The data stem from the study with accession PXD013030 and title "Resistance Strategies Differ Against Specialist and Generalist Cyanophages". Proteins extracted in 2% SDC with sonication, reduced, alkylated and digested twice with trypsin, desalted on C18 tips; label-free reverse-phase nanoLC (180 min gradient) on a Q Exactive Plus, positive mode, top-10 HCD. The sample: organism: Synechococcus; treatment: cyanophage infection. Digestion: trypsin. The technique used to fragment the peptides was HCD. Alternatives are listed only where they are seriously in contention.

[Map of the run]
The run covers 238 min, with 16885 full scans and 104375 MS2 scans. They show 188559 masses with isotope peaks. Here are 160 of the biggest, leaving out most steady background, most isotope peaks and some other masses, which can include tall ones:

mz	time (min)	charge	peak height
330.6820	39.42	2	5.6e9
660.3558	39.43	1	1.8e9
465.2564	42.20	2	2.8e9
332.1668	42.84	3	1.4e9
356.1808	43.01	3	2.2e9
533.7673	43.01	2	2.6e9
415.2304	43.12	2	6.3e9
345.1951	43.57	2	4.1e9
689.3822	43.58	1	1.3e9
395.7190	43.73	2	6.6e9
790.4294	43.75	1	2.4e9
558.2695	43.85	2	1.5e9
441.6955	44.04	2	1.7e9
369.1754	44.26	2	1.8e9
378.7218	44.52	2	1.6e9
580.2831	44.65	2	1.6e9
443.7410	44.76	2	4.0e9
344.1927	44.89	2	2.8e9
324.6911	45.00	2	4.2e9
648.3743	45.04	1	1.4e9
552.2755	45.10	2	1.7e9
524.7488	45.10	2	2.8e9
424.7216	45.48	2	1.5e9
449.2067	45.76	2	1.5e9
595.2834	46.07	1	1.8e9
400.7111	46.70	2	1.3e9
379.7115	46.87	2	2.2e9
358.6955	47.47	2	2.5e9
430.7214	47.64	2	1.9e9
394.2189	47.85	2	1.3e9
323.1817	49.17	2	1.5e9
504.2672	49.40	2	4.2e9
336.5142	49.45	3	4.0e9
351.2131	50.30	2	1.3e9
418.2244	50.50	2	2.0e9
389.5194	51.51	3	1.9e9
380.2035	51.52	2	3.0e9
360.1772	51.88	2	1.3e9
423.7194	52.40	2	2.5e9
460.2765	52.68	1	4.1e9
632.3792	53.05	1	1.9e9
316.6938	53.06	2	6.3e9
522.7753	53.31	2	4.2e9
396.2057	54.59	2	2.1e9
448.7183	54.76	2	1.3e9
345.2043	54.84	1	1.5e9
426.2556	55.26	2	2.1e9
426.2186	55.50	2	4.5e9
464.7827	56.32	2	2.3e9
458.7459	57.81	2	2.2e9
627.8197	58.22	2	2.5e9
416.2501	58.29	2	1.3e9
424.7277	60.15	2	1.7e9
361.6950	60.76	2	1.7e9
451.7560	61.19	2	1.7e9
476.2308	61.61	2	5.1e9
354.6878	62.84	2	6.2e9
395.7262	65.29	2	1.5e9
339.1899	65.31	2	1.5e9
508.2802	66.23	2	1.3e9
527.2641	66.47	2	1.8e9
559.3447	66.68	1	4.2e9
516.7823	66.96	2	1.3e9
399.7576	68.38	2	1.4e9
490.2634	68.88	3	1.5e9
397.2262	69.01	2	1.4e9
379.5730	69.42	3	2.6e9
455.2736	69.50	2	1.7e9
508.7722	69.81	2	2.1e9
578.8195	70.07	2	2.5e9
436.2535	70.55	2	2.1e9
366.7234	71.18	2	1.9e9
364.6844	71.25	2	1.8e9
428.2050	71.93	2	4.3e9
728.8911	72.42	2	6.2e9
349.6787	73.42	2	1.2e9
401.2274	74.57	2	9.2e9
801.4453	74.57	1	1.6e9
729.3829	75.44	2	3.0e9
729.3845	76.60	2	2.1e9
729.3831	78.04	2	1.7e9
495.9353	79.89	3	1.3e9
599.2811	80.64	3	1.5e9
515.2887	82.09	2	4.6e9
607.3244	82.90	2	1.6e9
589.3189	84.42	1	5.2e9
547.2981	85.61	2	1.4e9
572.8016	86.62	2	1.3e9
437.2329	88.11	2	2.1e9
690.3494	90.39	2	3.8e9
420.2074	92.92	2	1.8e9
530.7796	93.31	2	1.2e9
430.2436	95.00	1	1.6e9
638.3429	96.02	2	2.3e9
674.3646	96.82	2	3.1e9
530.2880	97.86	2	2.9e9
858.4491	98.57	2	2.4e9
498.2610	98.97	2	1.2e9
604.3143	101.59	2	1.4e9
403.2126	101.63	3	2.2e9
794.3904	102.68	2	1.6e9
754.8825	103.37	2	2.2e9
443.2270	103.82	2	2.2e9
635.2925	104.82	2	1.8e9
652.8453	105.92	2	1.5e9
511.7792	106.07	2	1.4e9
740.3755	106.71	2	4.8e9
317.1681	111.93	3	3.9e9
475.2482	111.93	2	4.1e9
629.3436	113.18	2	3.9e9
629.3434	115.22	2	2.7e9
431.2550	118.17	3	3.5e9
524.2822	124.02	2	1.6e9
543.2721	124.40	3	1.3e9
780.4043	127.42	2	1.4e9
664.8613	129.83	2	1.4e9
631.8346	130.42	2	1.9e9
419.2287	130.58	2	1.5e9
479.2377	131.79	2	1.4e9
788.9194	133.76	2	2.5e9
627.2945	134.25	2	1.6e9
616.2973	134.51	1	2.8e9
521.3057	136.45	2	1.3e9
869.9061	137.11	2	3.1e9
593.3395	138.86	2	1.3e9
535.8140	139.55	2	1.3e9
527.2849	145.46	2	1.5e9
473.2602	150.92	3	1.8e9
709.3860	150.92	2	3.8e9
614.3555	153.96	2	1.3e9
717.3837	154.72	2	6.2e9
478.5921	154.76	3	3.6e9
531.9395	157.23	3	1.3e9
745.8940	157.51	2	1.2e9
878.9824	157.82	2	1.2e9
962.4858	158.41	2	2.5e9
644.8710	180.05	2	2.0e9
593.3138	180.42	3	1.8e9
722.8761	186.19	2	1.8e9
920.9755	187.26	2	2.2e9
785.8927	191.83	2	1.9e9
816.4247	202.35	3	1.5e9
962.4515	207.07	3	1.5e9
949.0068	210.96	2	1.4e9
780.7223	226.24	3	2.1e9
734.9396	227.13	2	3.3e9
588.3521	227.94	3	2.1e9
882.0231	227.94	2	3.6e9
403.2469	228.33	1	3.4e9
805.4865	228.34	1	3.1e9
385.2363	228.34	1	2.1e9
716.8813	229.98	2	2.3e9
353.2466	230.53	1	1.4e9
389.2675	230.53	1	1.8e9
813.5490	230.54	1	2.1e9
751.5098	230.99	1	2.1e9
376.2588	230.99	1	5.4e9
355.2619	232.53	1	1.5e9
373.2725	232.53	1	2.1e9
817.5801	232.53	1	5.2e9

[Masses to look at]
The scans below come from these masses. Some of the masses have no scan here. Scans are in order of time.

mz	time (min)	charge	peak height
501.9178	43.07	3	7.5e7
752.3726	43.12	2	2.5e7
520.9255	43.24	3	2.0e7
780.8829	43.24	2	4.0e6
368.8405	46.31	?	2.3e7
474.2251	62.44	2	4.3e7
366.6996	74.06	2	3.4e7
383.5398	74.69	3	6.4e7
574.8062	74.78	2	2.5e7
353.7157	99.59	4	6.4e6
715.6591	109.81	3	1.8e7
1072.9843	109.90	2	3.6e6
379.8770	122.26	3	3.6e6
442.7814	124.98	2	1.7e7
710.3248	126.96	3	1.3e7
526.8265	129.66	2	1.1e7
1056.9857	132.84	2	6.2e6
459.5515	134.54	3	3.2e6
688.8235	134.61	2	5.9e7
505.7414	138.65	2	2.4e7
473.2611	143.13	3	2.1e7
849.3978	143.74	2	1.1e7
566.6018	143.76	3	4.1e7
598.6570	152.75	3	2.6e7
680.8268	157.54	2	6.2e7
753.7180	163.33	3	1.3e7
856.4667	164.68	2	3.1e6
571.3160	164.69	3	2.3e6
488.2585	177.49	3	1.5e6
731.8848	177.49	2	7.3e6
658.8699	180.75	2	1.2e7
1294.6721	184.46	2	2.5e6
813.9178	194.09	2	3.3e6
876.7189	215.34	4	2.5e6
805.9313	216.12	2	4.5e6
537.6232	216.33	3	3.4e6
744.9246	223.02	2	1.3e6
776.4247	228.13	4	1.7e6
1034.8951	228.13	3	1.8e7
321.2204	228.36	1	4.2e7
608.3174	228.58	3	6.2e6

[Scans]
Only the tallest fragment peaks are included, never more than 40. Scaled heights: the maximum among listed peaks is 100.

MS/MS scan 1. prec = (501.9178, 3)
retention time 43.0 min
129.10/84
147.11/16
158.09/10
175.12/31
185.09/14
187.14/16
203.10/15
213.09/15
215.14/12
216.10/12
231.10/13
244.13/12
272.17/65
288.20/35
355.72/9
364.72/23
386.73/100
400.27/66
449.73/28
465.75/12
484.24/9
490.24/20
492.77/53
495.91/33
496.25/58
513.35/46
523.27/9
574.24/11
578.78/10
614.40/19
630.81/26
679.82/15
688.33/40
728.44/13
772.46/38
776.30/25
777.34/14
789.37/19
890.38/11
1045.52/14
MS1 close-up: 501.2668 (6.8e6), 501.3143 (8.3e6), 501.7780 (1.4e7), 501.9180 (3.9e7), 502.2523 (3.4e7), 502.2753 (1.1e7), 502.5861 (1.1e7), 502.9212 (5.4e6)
Sequence: KDSQDSDNTIKPR
Confidence in the match: 0.99
Explained peaks: 158.09 y1-17, 175.12 y1, 187.14 internal TI-28, 215.14 internal TI, 216.10 internal SQ, 244.13 b2, 272.17 y2, 355.72 y6-18(2+), 364.72 y6(2+), 400.27 y3, 465.75 y8(2+), 495.91 precursor-18(3+), 496.25 precursor-17(3+), 513.35 y4, 523.27 y9(2+), 574.24 b5, 578.78 y10-17(2+), 614.40 y5, 630.81 y11(2+), 679.82 y12-17(2+), 688.33 y12(2+), 728.44 y6, 776.30 b7, 1045.52 y9

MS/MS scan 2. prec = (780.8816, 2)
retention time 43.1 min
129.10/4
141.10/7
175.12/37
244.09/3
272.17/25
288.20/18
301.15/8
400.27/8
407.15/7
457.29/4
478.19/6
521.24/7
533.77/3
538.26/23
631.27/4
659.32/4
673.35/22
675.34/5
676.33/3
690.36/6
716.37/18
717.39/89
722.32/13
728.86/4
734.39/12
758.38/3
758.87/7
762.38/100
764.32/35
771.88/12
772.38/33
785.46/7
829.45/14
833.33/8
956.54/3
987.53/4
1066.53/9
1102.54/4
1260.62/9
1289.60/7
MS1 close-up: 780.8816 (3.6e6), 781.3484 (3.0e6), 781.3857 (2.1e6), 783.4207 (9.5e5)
Sequence: KD[+57.0215]SQDSDNTIKPR
Confidence in the match: 0.45
Not ruled out: K[+57.0215]DSQDSDNTIKPR (prob. 0.10); KDSQDSDNTIK[+57.0215]PR (prob. 0.05); KDSQD[+57.0215]SDNTIKPR (prob. 0.05)
Positional isomers that this scan does not fully resolve.
Explained peaks (top candidate): 175.12 y1, 272.17 y2, 301.15 b2, 400.27 y3, 631.27 b5, 771.88 precursor-18(2+), 772.38 precursor-17(2+), 833.33 b7, 1260.62 y11, 1289.60 b11

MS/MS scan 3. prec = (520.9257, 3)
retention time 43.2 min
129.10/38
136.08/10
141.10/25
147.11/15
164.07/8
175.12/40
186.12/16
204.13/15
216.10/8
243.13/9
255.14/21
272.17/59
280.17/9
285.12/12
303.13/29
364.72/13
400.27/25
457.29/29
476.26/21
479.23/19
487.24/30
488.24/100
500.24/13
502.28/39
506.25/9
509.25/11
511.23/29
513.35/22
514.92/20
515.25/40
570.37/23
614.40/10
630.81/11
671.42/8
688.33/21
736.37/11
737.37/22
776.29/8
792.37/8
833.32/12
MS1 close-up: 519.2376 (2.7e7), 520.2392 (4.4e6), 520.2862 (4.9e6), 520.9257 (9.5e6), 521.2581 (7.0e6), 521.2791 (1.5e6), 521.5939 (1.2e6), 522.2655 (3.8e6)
Sequence: [+57.0215]-KDSQDSDNTIKPR
Confidence in the match: 0.45
Not ruled out: K[+57.0215]DSQDSDNTIKPR (prob. 0.30)
Positional isomers that this scan does not fully resolve.
Explained peaks (top candidate): 175.12 y1, 186.12 b1, 255.14 y2-17, 272.17 y2, 364.72 y6(2+), 400.27 y3, 513.35 y4, 514.92 precursor-18(3+), 515.25 precursor-17(3+), 614.40 y5, 630.81 y11(2+), 688.33 y12(2+), 833.32 b7

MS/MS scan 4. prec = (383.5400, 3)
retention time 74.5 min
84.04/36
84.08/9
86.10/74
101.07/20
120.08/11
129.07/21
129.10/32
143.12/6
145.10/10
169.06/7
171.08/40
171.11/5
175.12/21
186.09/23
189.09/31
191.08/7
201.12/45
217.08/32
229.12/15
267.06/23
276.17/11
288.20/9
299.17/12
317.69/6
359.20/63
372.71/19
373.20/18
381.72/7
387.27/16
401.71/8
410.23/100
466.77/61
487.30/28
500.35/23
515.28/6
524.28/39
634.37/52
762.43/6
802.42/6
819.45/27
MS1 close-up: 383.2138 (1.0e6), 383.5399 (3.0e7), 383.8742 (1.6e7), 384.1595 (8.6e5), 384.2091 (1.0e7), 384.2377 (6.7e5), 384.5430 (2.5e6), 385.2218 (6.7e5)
Sequence: TDIGQFKPSR
Confidence in the match: 0.99
Explained peaks: 84.04 imm Q-17, 84.08 imm K-17, 86.10 imm L/I, 101.07 imm Q, 120.08 imm F, 143.12 internal IG-28, 171.11 internal IG, 175.12 y1, 186.09 internal GQ, 189.09 a2, 201.12 internal DI-28, 217.08 b2, 229.12 internal DI, 276.17 internal FK, 299.17 internal IGQ, 317.69 y5(2+), 359.20 y3, 372.71 y6-18(2+), 373.20 y6-17(2+), 381.72 y6(2+), 401.71 y7-17(2+), 410.23 y7(2+), 466.77 y8(2+), 487.30 y4, 515.28 y9-18(2+), 524.28 y9(2+), 634.37 y5, 762.43 y6, 802.42 y7-17, 819.45 y7

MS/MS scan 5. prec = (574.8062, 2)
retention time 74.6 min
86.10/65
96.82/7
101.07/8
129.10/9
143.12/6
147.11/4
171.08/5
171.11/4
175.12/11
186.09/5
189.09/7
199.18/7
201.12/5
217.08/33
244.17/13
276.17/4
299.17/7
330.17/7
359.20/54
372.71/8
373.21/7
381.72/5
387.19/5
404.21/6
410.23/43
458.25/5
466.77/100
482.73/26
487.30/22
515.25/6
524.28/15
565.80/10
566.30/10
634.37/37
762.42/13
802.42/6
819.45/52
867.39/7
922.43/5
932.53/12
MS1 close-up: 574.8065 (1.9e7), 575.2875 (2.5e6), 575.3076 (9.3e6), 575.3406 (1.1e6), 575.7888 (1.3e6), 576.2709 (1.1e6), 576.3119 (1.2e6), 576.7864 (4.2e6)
Same neutral mass as scan 4, in a different charge state and at about the same time. Shared peaks include scan 4's y4, y5, y6, y6(2+), y7, y7(2+), y8(2+) and y9(2+).
Sequence: TDIGQFKPSR
Confidence in the match: 0.99
Explained peaks: 86.10 imm L/I, 101.07 imm Q, 143.12 internal IG-28, 171.11 internal IG, 175.12 y1, 186.09 internal GQ, 189.09 a2, 217.08 b2, 276.17 internal FK, 299.17 internal IGQ, 330.17 b3, 359.20 y3, 372.71 y6-18(2+), 373.21 y6-17(2+), 381.72 y6(2+), 387.19 b4, 410.23 y7(2+), 458.25 y8-17(2+), 466.77 y8(2+), 487.30 y4, 515.25 b5, 524.28 y9(2+), 565.80 precursor-18(2+), 566.30 precursor-17(2+), 634.37 y5, 762.42 y6, 802.42 y7-17, 819.45 y7, 932.53 y8

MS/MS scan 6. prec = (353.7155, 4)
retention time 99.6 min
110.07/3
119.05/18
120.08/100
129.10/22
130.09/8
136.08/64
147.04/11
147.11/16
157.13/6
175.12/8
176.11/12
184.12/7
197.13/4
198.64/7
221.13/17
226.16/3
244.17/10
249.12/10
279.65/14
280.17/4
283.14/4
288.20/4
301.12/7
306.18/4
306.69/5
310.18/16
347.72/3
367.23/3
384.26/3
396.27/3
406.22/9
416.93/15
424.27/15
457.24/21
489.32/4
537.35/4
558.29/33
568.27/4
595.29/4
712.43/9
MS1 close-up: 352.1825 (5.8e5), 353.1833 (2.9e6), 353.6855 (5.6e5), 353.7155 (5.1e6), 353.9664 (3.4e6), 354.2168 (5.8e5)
Sequence: unidentified

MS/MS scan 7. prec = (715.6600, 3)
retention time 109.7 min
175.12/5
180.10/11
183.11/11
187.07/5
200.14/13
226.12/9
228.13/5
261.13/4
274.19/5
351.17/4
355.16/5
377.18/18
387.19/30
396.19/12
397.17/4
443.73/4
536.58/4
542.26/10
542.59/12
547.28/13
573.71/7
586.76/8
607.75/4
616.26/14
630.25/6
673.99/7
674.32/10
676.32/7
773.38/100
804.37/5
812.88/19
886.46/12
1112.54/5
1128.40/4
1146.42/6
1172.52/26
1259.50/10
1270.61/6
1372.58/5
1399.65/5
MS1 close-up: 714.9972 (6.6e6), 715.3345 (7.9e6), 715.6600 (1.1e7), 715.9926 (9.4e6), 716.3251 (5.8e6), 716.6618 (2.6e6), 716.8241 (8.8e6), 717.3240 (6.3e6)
Sequence: EM[+15.9949]HQGVM[+15.9949]EDGLLPESGEVR
Confidence in the match: 0.90
Explained peaks: 175.12 y1, 187.07 internal GE, 274.19 y2, 387.19 y7(2+), 443.73 y8(2+), 547.28 y5, 573.71 b10(2+), 630.25 b11(2+), 676.32 y6, 773.38 y7, 886.46 y8, 1128.40 b10-18, 1146.42 b10, 1259.50 b11, 1372.58 b12

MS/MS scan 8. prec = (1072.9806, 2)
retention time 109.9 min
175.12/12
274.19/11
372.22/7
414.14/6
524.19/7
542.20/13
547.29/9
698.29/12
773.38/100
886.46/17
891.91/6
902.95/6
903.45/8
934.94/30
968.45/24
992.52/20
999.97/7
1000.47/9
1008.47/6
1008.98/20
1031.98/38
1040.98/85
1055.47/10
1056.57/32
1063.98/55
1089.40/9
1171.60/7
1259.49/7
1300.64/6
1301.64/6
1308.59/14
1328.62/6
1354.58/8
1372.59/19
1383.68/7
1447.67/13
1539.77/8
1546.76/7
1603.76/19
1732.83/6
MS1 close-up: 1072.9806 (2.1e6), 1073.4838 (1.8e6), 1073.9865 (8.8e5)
The same neutral mass as scan 7, in a different charge state and at about the same time. Shared peaks include that scan's b11, b12, y1, y2, y5, y7 and y8.
Sequence: EM[+15.9949]HQGVM[+15.9949]EDGLLPESGEVR
Confidence in the match: 0.99
Explained peaks: 175.12 y1, 274.19 y2, 414.14 b3, 524.19 b4-18, 542.20 b4, 547.29 y5, 698.29 b6, 773.38 y7, 886.46 y8, 902.95 y17-64(2+), 903.45 y17-64(2+) 13C, 934.94 y17(2+), 1008.47 y18(2+), 1040.98 precursor-64(2+), 1056.57 y10, 1063.98 precursor-18(2+), 1089.40 b9, 1171.60 y11, 1259.49 b11, 1300.64 y12, 1301.64 y12 13C, 1308.59 b12-64, 1354.58 b12-18, 1372.59 b12, 1383.68 y13-64, 1447.67 y13, 1539.77 y15-64, 1603.76 y15

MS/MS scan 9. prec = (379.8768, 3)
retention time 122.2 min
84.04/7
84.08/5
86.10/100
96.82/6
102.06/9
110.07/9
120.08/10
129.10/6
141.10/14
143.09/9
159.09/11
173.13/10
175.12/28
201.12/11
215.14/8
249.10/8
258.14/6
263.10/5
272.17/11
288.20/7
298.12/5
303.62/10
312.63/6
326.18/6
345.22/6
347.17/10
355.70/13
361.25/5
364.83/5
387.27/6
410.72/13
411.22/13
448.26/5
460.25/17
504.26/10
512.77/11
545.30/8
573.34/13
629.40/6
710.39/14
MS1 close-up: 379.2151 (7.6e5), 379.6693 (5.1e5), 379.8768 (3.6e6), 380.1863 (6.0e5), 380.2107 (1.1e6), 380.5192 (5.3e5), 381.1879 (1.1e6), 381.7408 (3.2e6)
Sequence: LWQHLLGDR
Confidence in the match: 0.99
Explained peaks: 84.04 imm Q-17, 86.10 imm L/I, 110.07 imm H, 159.09 imm W, 175.12 y1, 347.17 y3, 355.70 y6(2+), 410.72 y7-18(2+), 411.22 y7-17(2+), 460.25 y4, 504.26 y8-17(2+), 512.77 y8(2+), 573.34 y5, 710.39 y6

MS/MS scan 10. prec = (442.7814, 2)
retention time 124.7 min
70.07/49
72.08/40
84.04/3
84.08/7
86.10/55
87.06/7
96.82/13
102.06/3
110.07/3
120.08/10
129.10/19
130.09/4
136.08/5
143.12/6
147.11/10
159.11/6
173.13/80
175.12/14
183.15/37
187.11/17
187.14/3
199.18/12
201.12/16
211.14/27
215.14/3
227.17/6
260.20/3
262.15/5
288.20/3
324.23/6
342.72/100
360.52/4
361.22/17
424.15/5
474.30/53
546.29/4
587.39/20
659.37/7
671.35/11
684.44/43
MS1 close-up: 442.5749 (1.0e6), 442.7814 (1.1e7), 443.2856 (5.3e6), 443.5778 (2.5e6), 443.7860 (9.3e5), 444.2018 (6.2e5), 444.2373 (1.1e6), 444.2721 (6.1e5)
Sequence: VTPKAQLK
Confidence in the match: 0.30
Explained peaks: 70.07 imm P, 72.08 imm V, 84.04 imm Q-17, 84.08 imm K-17, 86.10 imm L/I, 129.10 y1-18, 130.09 y1-17, 147.11 y1, 173.13 a2, 201.12 b2, 260.20 y2, 342.72 y6(2+), 361.22 b7-17(2+), 587.39 y5, 684.44 y6

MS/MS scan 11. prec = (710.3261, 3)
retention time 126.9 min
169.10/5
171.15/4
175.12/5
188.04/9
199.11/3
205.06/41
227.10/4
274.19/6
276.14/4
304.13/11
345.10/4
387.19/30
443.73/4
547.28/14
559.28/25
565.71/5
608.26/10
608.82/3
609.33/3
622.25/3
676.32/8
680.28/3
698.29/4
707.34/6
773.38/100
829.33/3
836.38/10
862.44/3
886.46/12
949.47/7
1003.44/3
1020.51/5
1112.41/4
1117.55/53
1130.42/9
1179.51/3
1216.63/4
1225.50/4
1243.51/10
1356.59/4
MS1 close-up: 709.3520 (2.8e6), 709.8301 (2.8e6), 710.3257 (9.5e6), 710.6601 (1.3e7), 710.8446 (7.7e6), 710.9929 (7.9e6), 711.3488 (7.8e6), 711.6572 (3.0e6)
Relative to scan 8, the neutral mass is about 15.99 Da lighter. Recurring here: scan 8's b6, y1, y2, y5, y7 and y8. Moved by the same mass: scan 8's b11 to 1243.51, b12 to 1356.59.
Sequence: EM[+15.9949]HQGVMEDGLLPESGEVR
Confidence in the match: 0.98
Explained peaks: 175.12 y1, 199.11 internal PE-28, 227.10 internal PE, 274.19 y2, 387.19 y7(2+), 443.73 y8(2+), 547.28 y5, 565.71 b10(2+), 622.25 b11(2+), 676.32 y6, 680.28 b6-18, 698.29 b6, 707.34 y13-18(2+), 773.38 y7, 829.33 b7, 886.46 y8, 1112.41 b10-18, 1130.42 b10, 1179.51 b11-64, 1225.50 b11-18, 1243.51 b11, 1356.59 b12
Likely co-fragmented peptide: GM[+15.9949]VPAIEAADAMTK [z=2] - 205.06 b2, 304.13 b3, 836.38 y8, 949.47 y9, 1117.55 y11, 1216.63 y12

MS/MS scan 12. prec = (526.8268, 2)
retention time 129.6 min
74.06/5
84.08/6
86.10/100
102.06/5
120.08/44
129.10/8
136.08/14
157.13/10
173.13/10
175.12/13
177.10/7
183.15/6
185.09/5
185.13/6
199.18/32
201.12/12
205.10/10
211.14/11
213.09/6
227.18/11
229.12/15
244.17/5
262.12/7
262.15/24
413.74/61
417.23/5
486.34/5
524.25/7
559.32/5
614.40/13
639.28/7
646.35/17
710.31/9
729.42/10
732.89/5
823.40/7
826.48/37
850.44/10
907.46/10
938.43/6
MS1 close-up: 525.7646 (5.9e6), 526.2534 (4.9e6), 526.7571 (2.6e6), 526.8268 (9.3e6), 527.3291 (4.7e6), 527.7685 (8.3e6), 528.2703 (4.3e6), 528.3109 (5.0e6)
Sequence: LLPDQVLVR
Confidence in the match: 0.99
Explained peaks: 86.10 imm L/I, 175.12 y1, 183.15 internal LP-28, 185.09 internal PD-28, 199.18 a2, 211.14 internal LP, 213.09 internal PD, 227.18 b2, 413.74 y7(2+), 486.34 y4, 614.40 y5, 729.42 y6, 826.48 y7

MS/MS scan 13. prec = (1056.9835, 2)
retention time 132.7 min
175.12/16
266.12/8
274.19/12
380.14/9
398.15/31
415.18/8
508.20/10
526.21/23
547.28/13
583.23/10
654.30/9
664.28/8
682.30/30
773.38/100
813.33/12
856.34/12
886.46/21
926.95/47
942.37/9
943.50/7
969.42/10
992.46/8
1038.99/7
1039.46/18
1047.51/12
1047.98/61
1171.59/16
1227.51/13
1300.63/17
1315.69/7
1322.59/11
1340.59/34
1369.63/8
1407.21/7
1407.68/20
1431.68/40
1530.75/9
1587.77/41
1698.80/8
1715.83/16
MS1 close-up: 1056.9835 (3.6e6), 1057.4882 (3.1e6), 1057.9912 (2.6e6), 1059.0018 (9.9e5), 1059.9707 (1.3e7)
Relative to scan 11, this peptide measures about 16.00 Da lighter. Shared peaks include scan 11's y1, y2, y5, y7 and y8. Shifted by that mass: scan 11's b6 to 682.30, b7 to 813.33, b11 to 1227.51, b12 to 1340.59.
Sequence: EMHQGVMEDGLLPESGEVR
Confidence in the match: 0.99
Explained peaks: 175.12 y1, 266.12 internal HQ, 274.19 y2, 380.14 b3-18, 398.15 b3, 508.20 b4-18, 526.21 b4, 547.28 y5, 583.23 b5, 654.30 a6, 664.28 b6-18, 682.30 b6, 773.38 y7, 813.33 b7, 886.46 y8, 926.95 y17(2+), 942.37 b8, 992.46 y18(2+), 1047.98 precursor-18(2+), 1171.59 y11, 1227.51 b11, 1300.63 y12, 1322.59 b12-18, 1340.59 b12, 1431.68 y13, 1530.75 y14, 1587.77 y15, 1698.80 y16-17, 1715.83 y16

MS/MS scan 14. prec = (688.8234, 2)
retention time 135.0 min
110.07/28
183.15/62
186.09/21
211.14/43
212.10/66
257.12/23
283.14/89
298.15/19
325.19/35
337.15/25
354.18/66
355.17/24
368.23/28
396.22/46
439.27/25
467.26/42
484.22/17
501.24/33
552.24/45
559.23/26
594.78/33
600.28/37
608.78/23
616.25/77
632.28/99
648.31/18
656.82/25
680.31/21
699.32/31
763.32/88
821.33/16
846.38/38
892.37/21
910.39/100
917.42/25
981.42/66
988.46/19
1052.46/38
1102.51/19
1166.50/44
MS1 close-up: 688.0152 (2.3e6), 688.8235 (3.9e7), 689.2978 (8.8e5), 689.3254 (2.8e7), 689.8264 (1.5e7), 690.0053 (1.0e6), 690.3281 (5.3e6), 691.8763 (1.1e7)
Sequence: LPNAAFFGGM[+15.9949]GHAA
Confidence in the match: 0.99
Explained peaks: 110.07 imm H, 183.15 a2, 186.09 internal NA, 211.14 b2, 212.10 internal PN, 257.12 internal NAA, 283.14 internal PNA, 298.15 y3, 325.19 b3, 354.18 internal PNAA, 355.17 y4, 368.23 a4, 396.22 b4, 439.27 a5, 467.26 b5, 501.24 internal PNAAF, 559.23 y6, 600.28 y13-64(2+), 608.78 b12(2+), 616.25 y7, 632.28 y13(2+), 648.31 internal PNAAFF, 656.82 precursor-64(2+), 680.31 precursor-17(2+), 699.32 y8-64, 763.32 y8, 846.38 y9-64, 910.39 y9, 917.42 y10-64, 981.42 y10, 988.46 y11-64, 1052.46 y11, 1102.51 y12-64, 1166.50 y12

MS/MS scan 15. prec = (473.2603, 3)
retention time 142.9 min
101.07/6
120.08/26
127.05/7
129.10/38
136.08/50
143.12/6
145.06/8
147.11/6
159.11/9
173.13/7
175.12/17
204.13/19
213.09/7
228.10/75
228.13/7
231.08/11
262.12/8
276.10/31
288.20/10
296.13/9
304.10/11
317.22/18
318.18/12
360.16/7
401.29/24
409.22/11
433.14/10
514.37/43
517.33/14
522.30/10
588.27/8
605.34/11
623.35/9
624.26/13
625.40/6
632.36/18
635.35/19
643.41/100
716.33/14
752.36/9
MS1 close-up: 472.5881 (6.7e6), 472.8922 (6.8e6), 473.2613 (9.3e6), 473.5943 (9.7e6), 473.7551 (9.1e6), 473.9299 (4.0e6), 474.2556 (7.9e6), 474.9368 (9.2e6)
Sequence: SAHLLTYDSILGK
Confidence in the match: 0.99
Explained peaks: 129.10 y1-18, 136.08 imm Y, 147.11 y1, 159.11 y3(2+), 204.13 y2, 296.13 b3, 317.22 y3, 409.22 b4, 517.33 y5, 522.30 b5, 605.34 b6-18, 623.35 b6, 632.36 y6

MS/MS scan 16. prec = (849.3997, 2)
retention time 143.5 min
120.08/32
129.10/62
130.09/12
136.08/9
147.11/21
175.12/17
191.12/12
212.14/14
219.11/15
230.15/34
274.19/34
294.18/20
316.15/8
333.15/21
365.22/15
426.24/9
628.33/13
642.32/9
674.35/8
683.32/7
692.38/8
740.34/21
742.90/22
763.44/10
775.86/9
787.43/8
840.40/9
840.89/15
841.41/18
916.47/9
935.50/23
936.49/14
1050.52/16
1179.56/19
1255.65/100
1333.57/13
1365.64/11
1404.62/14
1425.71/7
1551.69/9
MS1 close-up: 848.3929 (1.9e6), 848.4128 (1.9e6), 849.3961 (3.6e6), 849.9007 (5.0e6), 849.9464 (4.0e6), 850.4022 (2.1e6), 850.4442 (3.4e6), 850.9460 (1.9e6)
Sequence: FANWEDGDRIEAFK
Confidence in the match: 0.99
Explained peaks: 120.08 imm F, 129.10 y1-18, 130.09 y1-17, 147.11 y1, 191.12 a2, 219.11 b2, 294.18 y2, 333.15 b3, 365.22 y3, 683.32 y11(2+), 740.34 y12(2+), 763.44 y6, 775.86 y13(2+), 840.40 precursor-18(2+), 840.89 precursor-17(2+), 935.50 y8, 1050.52 y9, 1179.56 y10, 1333.57 b11, 1365.64 y11, 1404.62 b12, 1551.69 b13
Likely co-fragmented peptide: VDTKPELEIVADDVR [z=2] - 175.12 y1, 274.19 y2, 316.15 b3, 674.35 y6, 787.43 y7, 916.47 y8, 1255.65 y11, 1425.71 b13

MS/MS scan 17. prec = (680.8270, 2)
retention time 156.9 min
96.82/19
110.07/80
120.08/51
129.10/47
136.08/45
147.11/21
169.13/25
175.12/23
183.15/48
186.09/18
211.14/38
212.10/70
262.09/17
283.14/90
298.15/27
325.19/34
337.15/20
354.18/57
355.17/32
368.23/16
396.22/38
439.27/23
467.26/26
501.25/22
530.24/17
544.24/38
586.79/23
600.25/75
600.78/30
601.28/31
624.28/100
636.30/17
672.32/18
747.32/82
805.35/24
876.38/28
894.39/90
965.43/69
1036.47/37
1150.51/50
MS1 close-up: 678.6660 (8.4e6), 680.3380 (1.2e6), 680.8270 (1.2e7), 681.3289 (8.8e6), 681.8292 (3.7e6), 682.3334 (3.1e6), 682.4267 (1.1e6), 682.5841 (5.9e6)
Relative to scan 14, this peptide measures about 15.99 Da lighter. Recurring here: that scan's b2, b3, b4, b5, y3 and y4. Shifted by that mass, divided by the ion's charge: scan 14's b12(2+) to 600.78, y7 to 600.25, y8 to 747.32, y9 to 894.39, y10 to 965.43.
Sequence: LPNAAFFGGMGHAA
Confidence in the match: 0.99
Explained peaks: 110.07 imm H, 120.08 imm F, 183.15 a2, 186.09 internal NA, 211.14 b2, 212.10 internal PN, 283.14 internal PNA, 298.15 y3, 325.19 b3, 354.18 internal PNAA, 355.17 y4, 368.23 a4, 396.22 b4, 439.27 a5, 467.26 b5, 501.25 internal PNAAF, 600.25 y7, 600.78 b12(2+), 624.28 y13(2+), 636.30 b13(2+), 672.32 precursor-17(2+), 747.32 y8, 894.39 y9, 965.43 y10, 1036.47 y11, 1150.51 y12

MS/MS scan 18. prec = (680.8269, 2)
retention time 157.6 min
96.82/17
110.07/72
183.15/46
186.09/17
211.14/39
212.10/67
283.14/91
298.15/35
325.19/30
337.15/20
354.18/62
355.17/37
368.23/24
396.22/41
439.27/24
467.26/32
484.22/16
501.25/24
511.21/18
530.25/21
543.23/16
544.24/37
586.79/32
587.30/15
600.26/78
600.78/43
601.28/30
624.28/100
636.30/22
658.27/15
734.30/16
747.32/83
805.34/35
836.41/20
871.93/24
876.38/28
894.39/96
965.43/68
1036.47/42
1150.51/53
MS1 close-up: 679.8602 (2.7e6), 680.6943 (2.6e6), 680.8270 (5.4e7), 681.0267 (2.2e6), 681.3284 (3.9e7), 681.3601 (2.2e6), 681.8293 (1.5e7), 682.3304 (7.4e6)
The same precursor as scan 17. Recurring here: scan 17's y4, y7, y8, y9, y10, y11, y12 and y13(2+).
Sequence: LPNAAFFGGMGHAA
Confidence in the match: 0.99
Explained peaks: 110.07 imm H, 183.15 a2, 186.09 internal NA, 211.14 b2, 212.10 internal PN, 283.14 internal PNA, 298.15 y3, 325.19 b3, 354.18 internal PNAA, 355.17 y4, 368.23 a4, 396.22 b4, 439.27 a5, 467.26 b5, 501.25 internal PNAAF, 543.23 y6, 600.26 y7, 600.78 b12(2+), 624.28 y13(2+), 636.30 b13(2+), 747.32 y8, 894.39 y9, 965.43 y10, 1036.47 y11, 1150.51 y12

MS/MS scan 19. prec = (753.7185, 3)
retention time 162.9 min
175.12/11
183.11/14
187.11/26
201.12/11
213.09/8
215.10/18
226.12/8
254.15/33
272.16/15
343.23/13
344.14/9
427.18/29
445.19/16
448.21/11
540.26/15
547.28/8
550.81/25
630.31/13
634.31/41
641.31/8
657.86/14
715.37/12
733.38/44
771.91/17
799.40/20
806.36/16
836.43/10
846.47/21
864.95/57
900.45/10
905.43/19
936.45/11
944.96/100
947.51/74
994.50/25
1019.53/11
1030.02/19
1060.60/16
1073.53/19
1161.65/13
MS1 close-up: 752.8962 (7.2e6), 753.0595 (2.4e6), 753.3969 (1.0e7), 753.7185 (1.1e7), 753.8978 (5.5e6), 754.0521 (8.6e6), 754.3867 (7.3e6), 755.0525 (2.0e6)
Sequence: ISAVC[+57.0215]GELDVDGLRGDIVTNR
Confidence in the match: 0.99
Explained peaks: 175.12 y1, 183.11 b2-18, 187.11 internal DV-28, 201.12 b2, 215.10 internal DV, 254.15 b3-18, 272.16 b3, 550.81 y10(2+), 657.86 y12(2+), 715.37 y13(2+), 771.91 y14(2+), 836.43 y15(2+), 864.95 y16(2+), 936.45 y17-17(2+), 944.96 y17(2+), 994.50 y18(2+), 1030.02 y19(2+), 1073.53 y20(2+)

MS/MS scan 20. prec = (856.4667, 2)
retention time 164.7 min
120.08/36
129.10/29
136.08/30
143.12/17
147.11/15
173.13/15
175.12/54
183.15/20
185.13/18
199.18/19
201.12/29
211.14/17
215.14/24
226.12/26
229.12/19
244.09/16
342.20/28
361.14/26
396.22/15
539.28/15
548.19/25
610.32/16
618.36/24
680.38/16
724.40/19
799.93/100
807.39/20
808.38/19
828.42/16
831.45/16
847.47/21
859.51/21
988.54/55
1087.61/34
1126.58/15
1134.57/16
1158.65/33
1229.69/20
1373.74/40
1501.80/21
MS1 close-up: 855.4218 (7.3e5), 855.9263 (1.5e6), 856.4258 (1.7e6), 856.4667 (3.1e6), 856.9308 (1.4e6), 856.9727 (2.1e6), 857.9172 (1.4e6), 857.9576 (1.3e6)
Sequence: LPQGSAAVEQLSSGVLR
Confidence in the match: 0.99
Explained peaks: 173.13 internal LS-28, 175.12 y1, 183.15 a2, 201.12 internal LS, 211.14 b2, 226.12 internal PQ, 229.12 internal VE, 396.22 b4, 618.36 y6, 724.40 b8, 799.93 y16(2+), 847.47 precursor-18(2+), 859.51 y8, 988.54 y9, 1087.61 y10, 1158.65 y11, 1229.69 y12, 1373.74 y14, 1501.80 y15

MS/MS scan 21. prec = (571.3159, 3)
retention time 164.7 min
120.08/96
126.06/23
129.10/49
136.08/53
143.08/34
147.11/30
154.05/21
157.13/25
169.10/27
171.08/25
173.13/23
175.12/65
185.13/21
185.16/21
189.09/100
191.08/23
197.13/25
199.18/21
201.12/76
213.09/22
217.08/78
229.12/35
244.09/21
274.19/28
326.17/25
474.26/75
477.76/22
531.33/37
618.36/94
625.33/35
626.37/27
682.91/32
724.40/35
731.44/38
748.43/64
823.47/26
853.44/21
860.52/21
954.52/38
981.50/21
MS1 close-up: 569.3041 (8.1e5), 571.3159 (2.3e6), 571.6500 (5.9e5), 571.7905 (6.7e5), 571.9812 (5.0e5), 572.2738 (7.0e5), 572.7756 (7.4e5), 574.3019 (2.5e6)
Same neutral mass as scan 20, in a different charge state and at about the same time. Recurring here: that scan's b8, y1 and y6.
Sequence: LPQGSAAVEQLSSGVLR
Confidence in the match: 0.90
Explained peaks: 175.12 y1, 531.33 y5, 618.36 y6, 625.33 b7, 724.40 b8, 731.44 y7, 853.44 b9, 981.50 b10

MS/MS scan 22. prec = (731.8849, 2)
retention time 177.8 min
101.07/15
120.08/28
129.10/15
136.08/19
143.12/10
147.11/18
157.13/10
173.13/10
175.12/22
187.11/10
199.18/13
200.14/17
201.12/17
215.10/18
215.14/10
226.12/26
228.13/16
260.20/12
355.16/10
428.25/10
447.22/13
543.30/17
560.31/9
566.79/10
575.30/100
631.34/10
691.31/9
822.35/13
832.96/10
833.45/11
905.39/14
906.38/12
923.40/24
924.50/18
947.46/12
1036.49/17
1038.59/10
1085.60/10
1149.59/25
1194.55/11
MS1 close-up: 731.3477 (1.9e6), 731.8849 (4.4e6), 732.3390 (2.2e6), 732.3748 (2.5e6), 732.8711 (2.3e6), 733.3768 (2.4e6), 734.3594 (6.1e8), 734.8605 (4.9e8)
Sequence: VDVPQEAFM[+15.9949]AVLK
Confidence in the match: 0.90
Explained peaks: 101.07 imm Q, 120.08 imm F, 129.10 y1-18, 147.11 y1, 187.11 a2, 215.10 b2, 260.20 y2, 355.16 internal PQE, 543.30 y10-64(2+), 560.31 y5-17, 566.79 y10-17(2+), 575.30 y10(2+), 1085.60 y10-64, 1149.59 y10

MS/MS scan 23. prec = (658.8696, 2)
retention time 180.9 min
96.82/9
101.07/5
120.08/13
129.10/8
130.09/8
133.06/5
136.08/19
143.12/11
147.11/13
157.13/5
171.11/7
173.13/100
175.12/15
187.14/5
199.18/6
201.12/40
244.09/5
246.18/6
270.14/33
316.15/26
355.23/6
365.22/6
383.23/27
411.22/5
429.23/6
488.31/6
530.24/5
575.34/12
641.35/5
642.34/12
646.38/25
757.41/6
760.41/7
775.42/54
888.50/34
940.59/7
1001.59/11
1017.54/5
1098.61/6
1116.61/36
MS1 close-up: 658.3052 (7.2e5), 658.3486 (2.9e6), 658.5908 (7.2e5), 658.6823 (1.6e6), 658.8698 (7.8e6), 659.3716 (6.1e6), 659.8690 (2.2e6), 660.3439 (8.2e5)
Sequence: SLS[+27.9949]LLEASELVK
Confidence in the match: 0.90
Explained peaks: 129.10 y1-18, 130.09 y1-17, 147.11 y1, 173.13 a2, 201.12 b2, 246.18 y2, 316.15 b3, 411.22 b4-18, 429.23 b4, 488.31 y4, 575.34 y5, 646.38 y6, 757.41 y7-18, 775.42 y7, 888.50 y8, 1001.59 y9, 1098.61 y10-18, 1116.61 y10

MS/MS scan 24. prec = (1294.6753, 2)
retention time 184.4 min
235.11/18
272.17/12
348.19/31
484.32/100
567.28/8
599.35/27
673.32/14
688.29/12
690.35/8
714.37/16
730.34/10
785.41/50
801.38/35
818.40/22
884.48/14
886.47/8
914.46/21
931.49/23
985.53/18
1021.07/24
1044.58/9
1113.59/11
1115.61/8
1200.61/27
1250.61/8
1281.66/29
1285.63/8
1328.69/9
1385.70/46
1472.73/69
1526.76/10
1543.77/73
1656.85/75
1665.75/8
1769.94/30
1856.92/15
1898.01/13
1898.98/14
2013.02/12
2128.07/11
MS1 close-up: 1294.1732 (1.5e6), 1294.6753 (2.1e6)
Sequence: AYILNDGAILASGQSQTVADDPLVR isolated at M+1
Confidence in the match: 0.99
Explained peaks: 235.11 b2, 348.19 b3, 484.32 y4, 599.35 y5, 673.32 b6-17, 690.35 b6, 714.37 y6, 730.34 b7-17, 785.41 y7, 801.38 b8-17, 818.40 b8, 884.48 y8, 914.46 b9-17, 931.49 b9, 985.53 y9, 1044.58 b10, 1113.59 y10, 1115.61 b11, 1200.61 y11, 1328.69 y12, 1385.70 y13, 1472.73 y14, 1543.77 y15, 1656.85 y16, 1769.94 y17, 1856.92 b19-17, 1898.01 y19, 2013.02 y20

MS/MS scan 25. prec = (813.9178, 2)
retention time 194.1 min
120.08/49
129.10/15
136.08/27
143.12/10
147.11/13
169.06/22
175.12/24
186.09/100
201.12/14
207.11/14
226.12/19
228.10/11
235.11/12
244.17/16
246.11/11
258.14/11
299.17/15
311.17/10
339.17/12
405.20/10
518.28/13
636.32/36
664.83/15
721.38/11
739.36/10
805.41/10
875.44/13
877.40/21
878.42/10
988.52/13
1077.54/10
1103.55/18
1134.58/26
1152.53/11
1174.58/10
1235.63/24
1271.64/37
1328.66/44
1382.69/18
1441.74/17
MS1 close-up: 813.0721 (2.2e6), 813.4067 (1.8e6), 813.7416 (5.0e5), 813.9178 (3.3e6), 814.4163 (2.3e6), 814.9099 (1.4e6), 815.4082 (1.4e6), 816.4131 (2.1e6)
Sequence: GQLGPADLEEVLEEK
Confidence in the match: 0.99
Explained peaks: 129.10 y1-18, 147.11 y1, 169.06 b2-17, 186.09 b2, 226.12 internal GPA, 258.14 y2-18, 299.17 b3, 339.17 b4-17, 405.20 y3, 518.28 y4, 636.32 y11(2+), 664.83 y12(2+), 721.38 y13(2+), 805.41 precursor-17(2+), 875.44 y7, 988.52 y8, 1103.55 y9, 1174.58 y10, 1271.64 y11, 1328.66 y12, 1441.74 y13

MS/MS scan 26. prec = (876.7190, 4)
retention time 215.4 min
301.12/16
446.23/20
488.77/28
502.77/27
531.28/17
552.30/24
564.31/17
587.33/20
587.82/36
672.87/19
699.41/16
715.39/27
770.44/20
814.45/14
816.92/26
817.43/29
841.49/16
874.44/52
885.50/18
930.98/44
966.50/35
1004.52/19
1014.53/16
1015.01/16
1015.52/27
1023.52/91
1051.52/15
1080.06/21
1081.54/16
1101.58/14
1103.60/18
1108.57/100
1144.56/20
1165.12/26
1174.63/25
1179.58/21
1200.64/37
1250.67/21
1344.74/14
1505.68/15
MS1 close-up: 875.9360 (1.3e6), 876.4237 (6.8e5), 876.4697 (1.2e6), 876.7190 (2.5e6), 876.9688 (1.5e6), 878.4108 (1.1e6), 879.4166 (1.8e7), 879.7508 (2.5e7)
Sequence: LAQQGQHQIVALGINALDANRPLPEELQYFR isolated at M+1
Confidence in the match: 0.90
Explained peaks: 301.12 internal DAN, 446.23 b8(2+), 502.77 b9(2+), 552.30 b10(2+), 587.82 b11(2+), 672.87 b13(2+), 715.39 y11-18(2+), 816.92 y13(2+), 817.43 y13(2+) 13C, 874.44 y14(2+), 930.98 y15(2+), 966.50 y16(2+), 1004.52 b9, 1015.01 y17-17(2+), 1023.52 y17(2+), 1080.06 y18(2+), 1103.60 b10, 1108.57 y19(2+), 1165.12 y20(2+), 1174.63 b11, 1200.64 y21(2+), 1344.74 b13

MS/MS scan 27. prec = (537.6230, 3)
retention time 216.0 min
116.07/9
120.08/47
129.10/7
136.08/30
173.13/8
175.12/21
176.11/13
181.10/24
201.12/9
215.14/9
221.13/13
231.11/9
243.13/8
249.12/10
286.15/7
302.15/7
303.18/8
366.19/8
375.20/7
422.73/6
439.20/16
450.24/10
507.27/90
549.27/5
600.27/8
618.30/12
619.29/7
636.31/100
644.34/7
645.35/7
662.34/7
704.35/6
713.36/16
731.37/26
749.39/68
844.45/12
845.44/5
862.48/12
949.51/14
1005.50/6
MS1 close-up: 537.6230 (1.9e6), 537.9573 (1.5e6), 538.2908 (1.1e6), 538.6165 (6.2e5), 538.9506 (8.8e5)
Sequence: FTAATGLSLLEGFQR
Confidence in the match: 0.99
Explained peaks: 120.08 imm F, 173.13 internal LS-28, 175.12 y1, 201.12 internal LS, 215.14 internal LE-28, 221.13 a2, 231.11 b2-18, 243.13 internal LE, 249.12 b2, 286.15 y2-17, 302.15 b3-18, 303.18 y2, 366.19 y6-18(2+), 375.20 y6(2+), 422.73 y7-18(2+), 450.24 y3, 507.27 y4, 549.27 b6, 618.30 y5-18, 619.29 y5-17, 636.31 y5, 644.34 b7-18, 662.34 b7, 731.37 b8-18, 749.39 b8, 844.45 b9-18, 845.44 y7-17, 862.48 b9, 949.51 y8

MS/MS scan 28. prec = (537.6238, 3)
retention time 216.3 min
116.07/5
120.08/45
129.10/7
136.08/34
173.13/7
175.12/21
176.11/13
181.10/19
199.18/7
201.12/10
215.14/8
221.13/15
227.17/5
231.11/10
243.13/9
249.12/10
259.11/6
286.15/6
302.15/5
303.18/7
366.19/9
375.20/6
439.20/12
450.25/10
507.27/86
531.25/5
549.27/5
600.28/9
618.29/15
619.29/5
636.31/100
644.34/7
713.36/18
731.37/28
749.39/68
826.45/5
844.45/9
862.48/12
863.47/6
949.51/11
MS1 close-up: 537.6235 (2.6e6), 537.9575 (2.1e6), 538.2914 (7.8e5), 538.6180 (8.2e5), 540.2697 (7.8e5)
Same precursor as scan 27 and at about the same time. Shared peaks include scan 27's b9, y1, y2, y3, y4, y5, y6(2+) and y8.
Sequence: FTAATGLSLLEGFQR
Confidence in the match: 0.99
Explained peaks: 120.08 imm F, 173.13 internal LS-28, 175.12 y1, 199.18 internal LL-28, 201.12 internal LS, 215.14 internal LE-28, 221.13 a2, 227.17 internal LL, 231.11 b2-18, 243.13 internal LE, 249.12 b2, 286.15 y2-17, 302.15 b3-18, 303.18 y2, 366.19 y6-18(2+), 375.20 y6(2+), 450.25 y3, 507.27 y4, 531.25 b6-18, 549.27 b6, 618.29 y5-18, 619.29 y5-17, 636.31 y5, 644.34 b7-18, 731.37 b8-18, 749.39 b8, 844.45 b9-18, 862.48 b9, 949.51 y8

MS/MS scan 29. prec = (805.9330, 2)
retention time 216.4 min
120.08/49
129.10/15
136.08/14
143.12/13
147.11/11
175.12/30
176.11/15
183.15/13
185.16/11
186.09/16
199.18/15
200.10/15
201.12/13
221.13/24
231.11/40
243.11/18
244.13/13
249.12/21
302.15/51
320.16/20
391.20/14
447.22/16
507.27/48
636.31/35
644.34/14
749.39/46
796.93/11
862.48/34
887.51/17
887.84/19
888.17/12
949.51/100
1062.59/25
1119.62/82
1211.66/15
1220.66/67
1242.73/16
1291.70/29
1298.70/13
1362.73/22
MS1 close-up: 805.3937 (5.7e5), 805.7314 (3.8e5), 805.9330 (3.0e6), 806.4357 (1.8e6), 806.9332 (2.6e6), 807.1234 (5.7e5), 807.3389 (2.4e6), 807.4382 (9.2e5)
Same neutral mass as scan 28, at another charge and at about the same time. The peaks in common include that scan's b2, y1, y4, y5 and y8.
Sequence: FTAATGLSLLEGFQR
Confidence in the match: 0.99
Explained peaks: 120.08 imm F, 175.12 y1, 201.12 internal LS, 221.13 a2, 231.11 b2-18, 244.13 internal TAA, 249.12 b2, 302.15 b3-18, 320.16 b3, 391.20 b4, 447.22 internal LEGF, 507.27 y4, 636.31 y5, 644.34 b7-18, 796.93 precursor-18(2+), 949.51 y8, 1062.59 y9, 1119.62 y10, 1220.66 y11, 1291.70 y12, 1362.73 y13

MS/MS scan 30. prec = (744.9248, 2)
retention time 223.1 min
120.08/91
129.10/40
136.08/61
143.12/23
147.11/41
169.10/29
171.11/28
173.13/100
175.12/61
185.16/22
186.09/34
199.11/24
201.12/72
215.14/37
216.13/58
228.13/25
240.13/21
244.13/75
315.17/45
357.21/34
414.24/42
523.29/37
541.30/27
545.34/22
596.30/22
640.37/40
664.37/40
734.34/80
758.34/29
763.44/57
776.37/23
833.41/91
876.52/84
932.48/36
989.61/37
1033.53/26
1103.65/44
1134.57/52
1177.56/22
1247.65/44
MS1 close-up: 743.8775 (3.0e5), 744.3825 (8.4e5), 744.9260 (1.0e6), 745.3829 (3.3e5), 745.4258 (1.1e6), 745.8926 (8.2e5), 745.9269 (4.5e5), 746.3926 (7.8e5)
Sequence: SLNANLLVQEFIK
Confidence in the match: 0.99
Explained peaks: 120.08 imm F, 129.10 y1-18, 147.11 y1, 173.13 a2, 201.12 b2, 315.17 b3, 596.30 b6-17, 664.37 y5, 763.44 y6, 876.52 y7, 989.61 y8, 1103.65 y9

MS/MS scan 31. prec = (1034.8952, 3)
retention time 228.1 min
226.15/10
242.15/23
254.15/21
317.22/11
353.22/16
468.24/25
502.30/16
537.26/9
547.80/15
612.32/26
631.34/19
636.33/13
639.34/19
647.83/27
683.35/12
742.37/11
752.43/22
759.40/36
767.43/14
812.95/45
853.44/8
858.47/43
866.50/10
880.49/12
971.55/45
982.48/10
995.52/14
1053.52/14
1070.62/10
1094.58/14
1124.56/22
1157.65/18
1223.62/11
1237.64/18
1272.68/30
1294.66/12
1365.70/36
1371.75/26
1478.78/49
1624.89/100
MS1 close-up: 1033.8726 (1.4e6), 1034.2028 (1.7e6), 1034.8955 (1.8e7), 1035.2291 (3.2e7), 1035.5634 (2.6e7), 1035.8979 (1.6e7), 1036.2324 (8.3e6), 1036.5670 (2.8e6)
Sequence: LQPTQAIQDVEAALPGVVDSVLVQEGQAVK
Confidence in the match: 0.99
Explained peaks: 242.15 b2, 254.15 internal PGV, 317.22 y3, 353.22 internal AALP, 468.24 internal PGVVD, 502.30 y5, 631.34 y6, 639.34 b6, 742.37 y7-17, 752.43 b7, 759.40 y7, 812.95 y16(2+), 858.47 y8, 880.49 b8, 971.55 y9, 995.52 b9, 1070.62 y10, 1094.58 b10, 1157.65 y11, 1223.62 b11, 1272.68 y12, 1294.66 b12, 1365.70 b13, 1371.75 y13, 1478.78 b14, 1624.89 y16

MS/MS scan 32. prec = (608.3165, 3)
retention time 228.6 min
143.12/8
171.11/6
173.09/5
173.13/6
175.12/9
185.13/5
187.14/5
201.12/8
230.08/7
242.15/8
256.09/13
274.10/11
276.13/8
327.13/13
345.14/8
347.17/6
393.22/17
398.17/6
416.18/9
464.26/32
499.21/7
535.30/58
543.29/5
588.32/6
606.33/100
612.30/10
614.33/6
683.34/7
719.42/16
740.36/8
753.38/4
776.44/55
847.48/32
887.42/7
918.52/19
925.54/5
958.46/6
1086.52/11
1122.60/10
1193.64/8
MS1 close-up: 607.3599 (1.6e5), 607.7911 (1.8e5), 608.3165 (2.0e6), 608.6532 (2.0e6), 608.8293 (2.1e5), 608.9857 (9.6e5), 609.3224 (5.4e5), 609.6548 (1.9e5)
Sequence: GDTAATIAGFAAGIAAAFAR
Confidence in the match: 0.99
Explained peaks: 143.12 internal GI-28, 171.11 internal GI, 173.09 internal TA, 175.12 y1, 185.13 internal IA, 242.15 internal IAG, 256.09 b3-18, 274.10 b3, 276.13 internal AGF, 327.13 b4-18, 345.14 b4, 347.17 internal AGFA, 393.22 y3, 398.17 b5-18, 416.18 b5, 464.26 y4, 499.21 b6-18, 535.30 y5, 606.33 y6, 612.30 b7-18, 719.42 y7, 740.36 b9-18, 776.44 y8, 847.48 y9, 887.42 b10-18, 918.52 y10, 958.46 b11-18, 1086.52 b13-18, 1122.60 y12, 1193.64 y13

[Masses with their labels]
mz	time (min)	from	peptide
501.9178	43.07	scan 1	KDSQDSDNTIKPR
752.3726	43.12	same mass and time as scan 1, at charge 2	KDSQDSDNTIKPR
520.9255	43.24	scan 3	[+57.0215]-KDSQDSDNTIKPR (only a guess)
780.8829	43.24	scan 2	KD[+57.0215]SQDSDNTIKPR (only a guess)
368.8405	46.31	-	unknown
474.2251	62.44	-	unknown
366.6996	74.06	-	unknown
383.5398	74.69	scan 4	TDIGQFKPSR
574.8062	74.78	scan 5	TDIGQFKPSR
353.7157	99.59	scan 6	unknown
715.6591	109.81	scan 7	EM[+15.9949]HQGVM[+15.9949]EDGLLPESGEVR
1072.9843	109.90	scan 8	EM[+15.9949]HQGVM[+15.9949]EDGLLPESGEVR
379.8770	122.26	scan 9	LWQHLLGDR
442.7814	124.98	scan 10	VTPKAQLK (only a guess)
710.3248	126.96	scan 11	EM[+15.9949]HQGVMEDGLLPESGEVR
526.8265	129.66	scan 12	LLPDQVLVR
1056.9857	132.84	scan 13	EMHQGVMEDGLLPESGEVR
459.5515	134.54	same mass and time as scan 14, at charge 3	LPNAAFFGGM[+15.9949]GHAA
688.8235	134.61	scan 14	LPNAAFFGGM[+15.9949]GHAA
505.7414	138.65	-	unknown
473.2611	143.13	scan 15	SAHLLTYDSILGK
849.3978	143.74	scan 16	FANWEDGDRIEAFK
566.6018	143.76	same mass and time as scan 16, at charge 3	FANWEDGDRIEAFK
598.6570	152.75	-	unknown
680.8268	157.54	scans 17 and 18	LPNAAFFGGMGHAA
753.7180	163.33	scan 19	ISAVC[+57.0215]GELDVDGLRGDIVTNR
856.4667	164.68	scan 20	LPQGSAAVEQLSSGVLR
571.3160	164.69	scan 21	LPQGSAAVEQLSSGVLR
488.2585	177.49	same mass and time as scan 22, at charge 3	VDVPQEAFM[+15.9949]AVLK
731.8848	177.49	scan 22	VDVPQEAFM[+15.9949]AVLK
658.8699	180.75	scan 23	SLS[+27.9949]LLEASELVK
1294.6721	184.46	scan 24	AYILNDGAILASGQSQTVADDPLVR isolated at M+1
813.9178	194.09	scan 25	GQLGPADLEEVLEEK
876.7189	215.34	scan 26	LAQQGQHQIVALGINALDANRPLPEELQYFR isolated at M+1
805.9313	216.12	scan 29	FTAATGLSLLEGFQR
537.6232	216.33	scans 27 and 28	FTAATGLSLLEGFQR
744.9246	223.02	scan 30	SLNANLLVQEFIK
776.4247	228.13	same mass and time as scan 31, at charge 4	LQPTQAIQDVEAALPGVVDSVLVQEGQAVK
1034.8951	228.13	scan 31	LQPTQAIQDVEAALPGVVDSVLVQEGQAVK
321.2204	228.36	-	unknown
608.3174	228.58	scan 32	GDTAATIAGFAAGIAAAFAR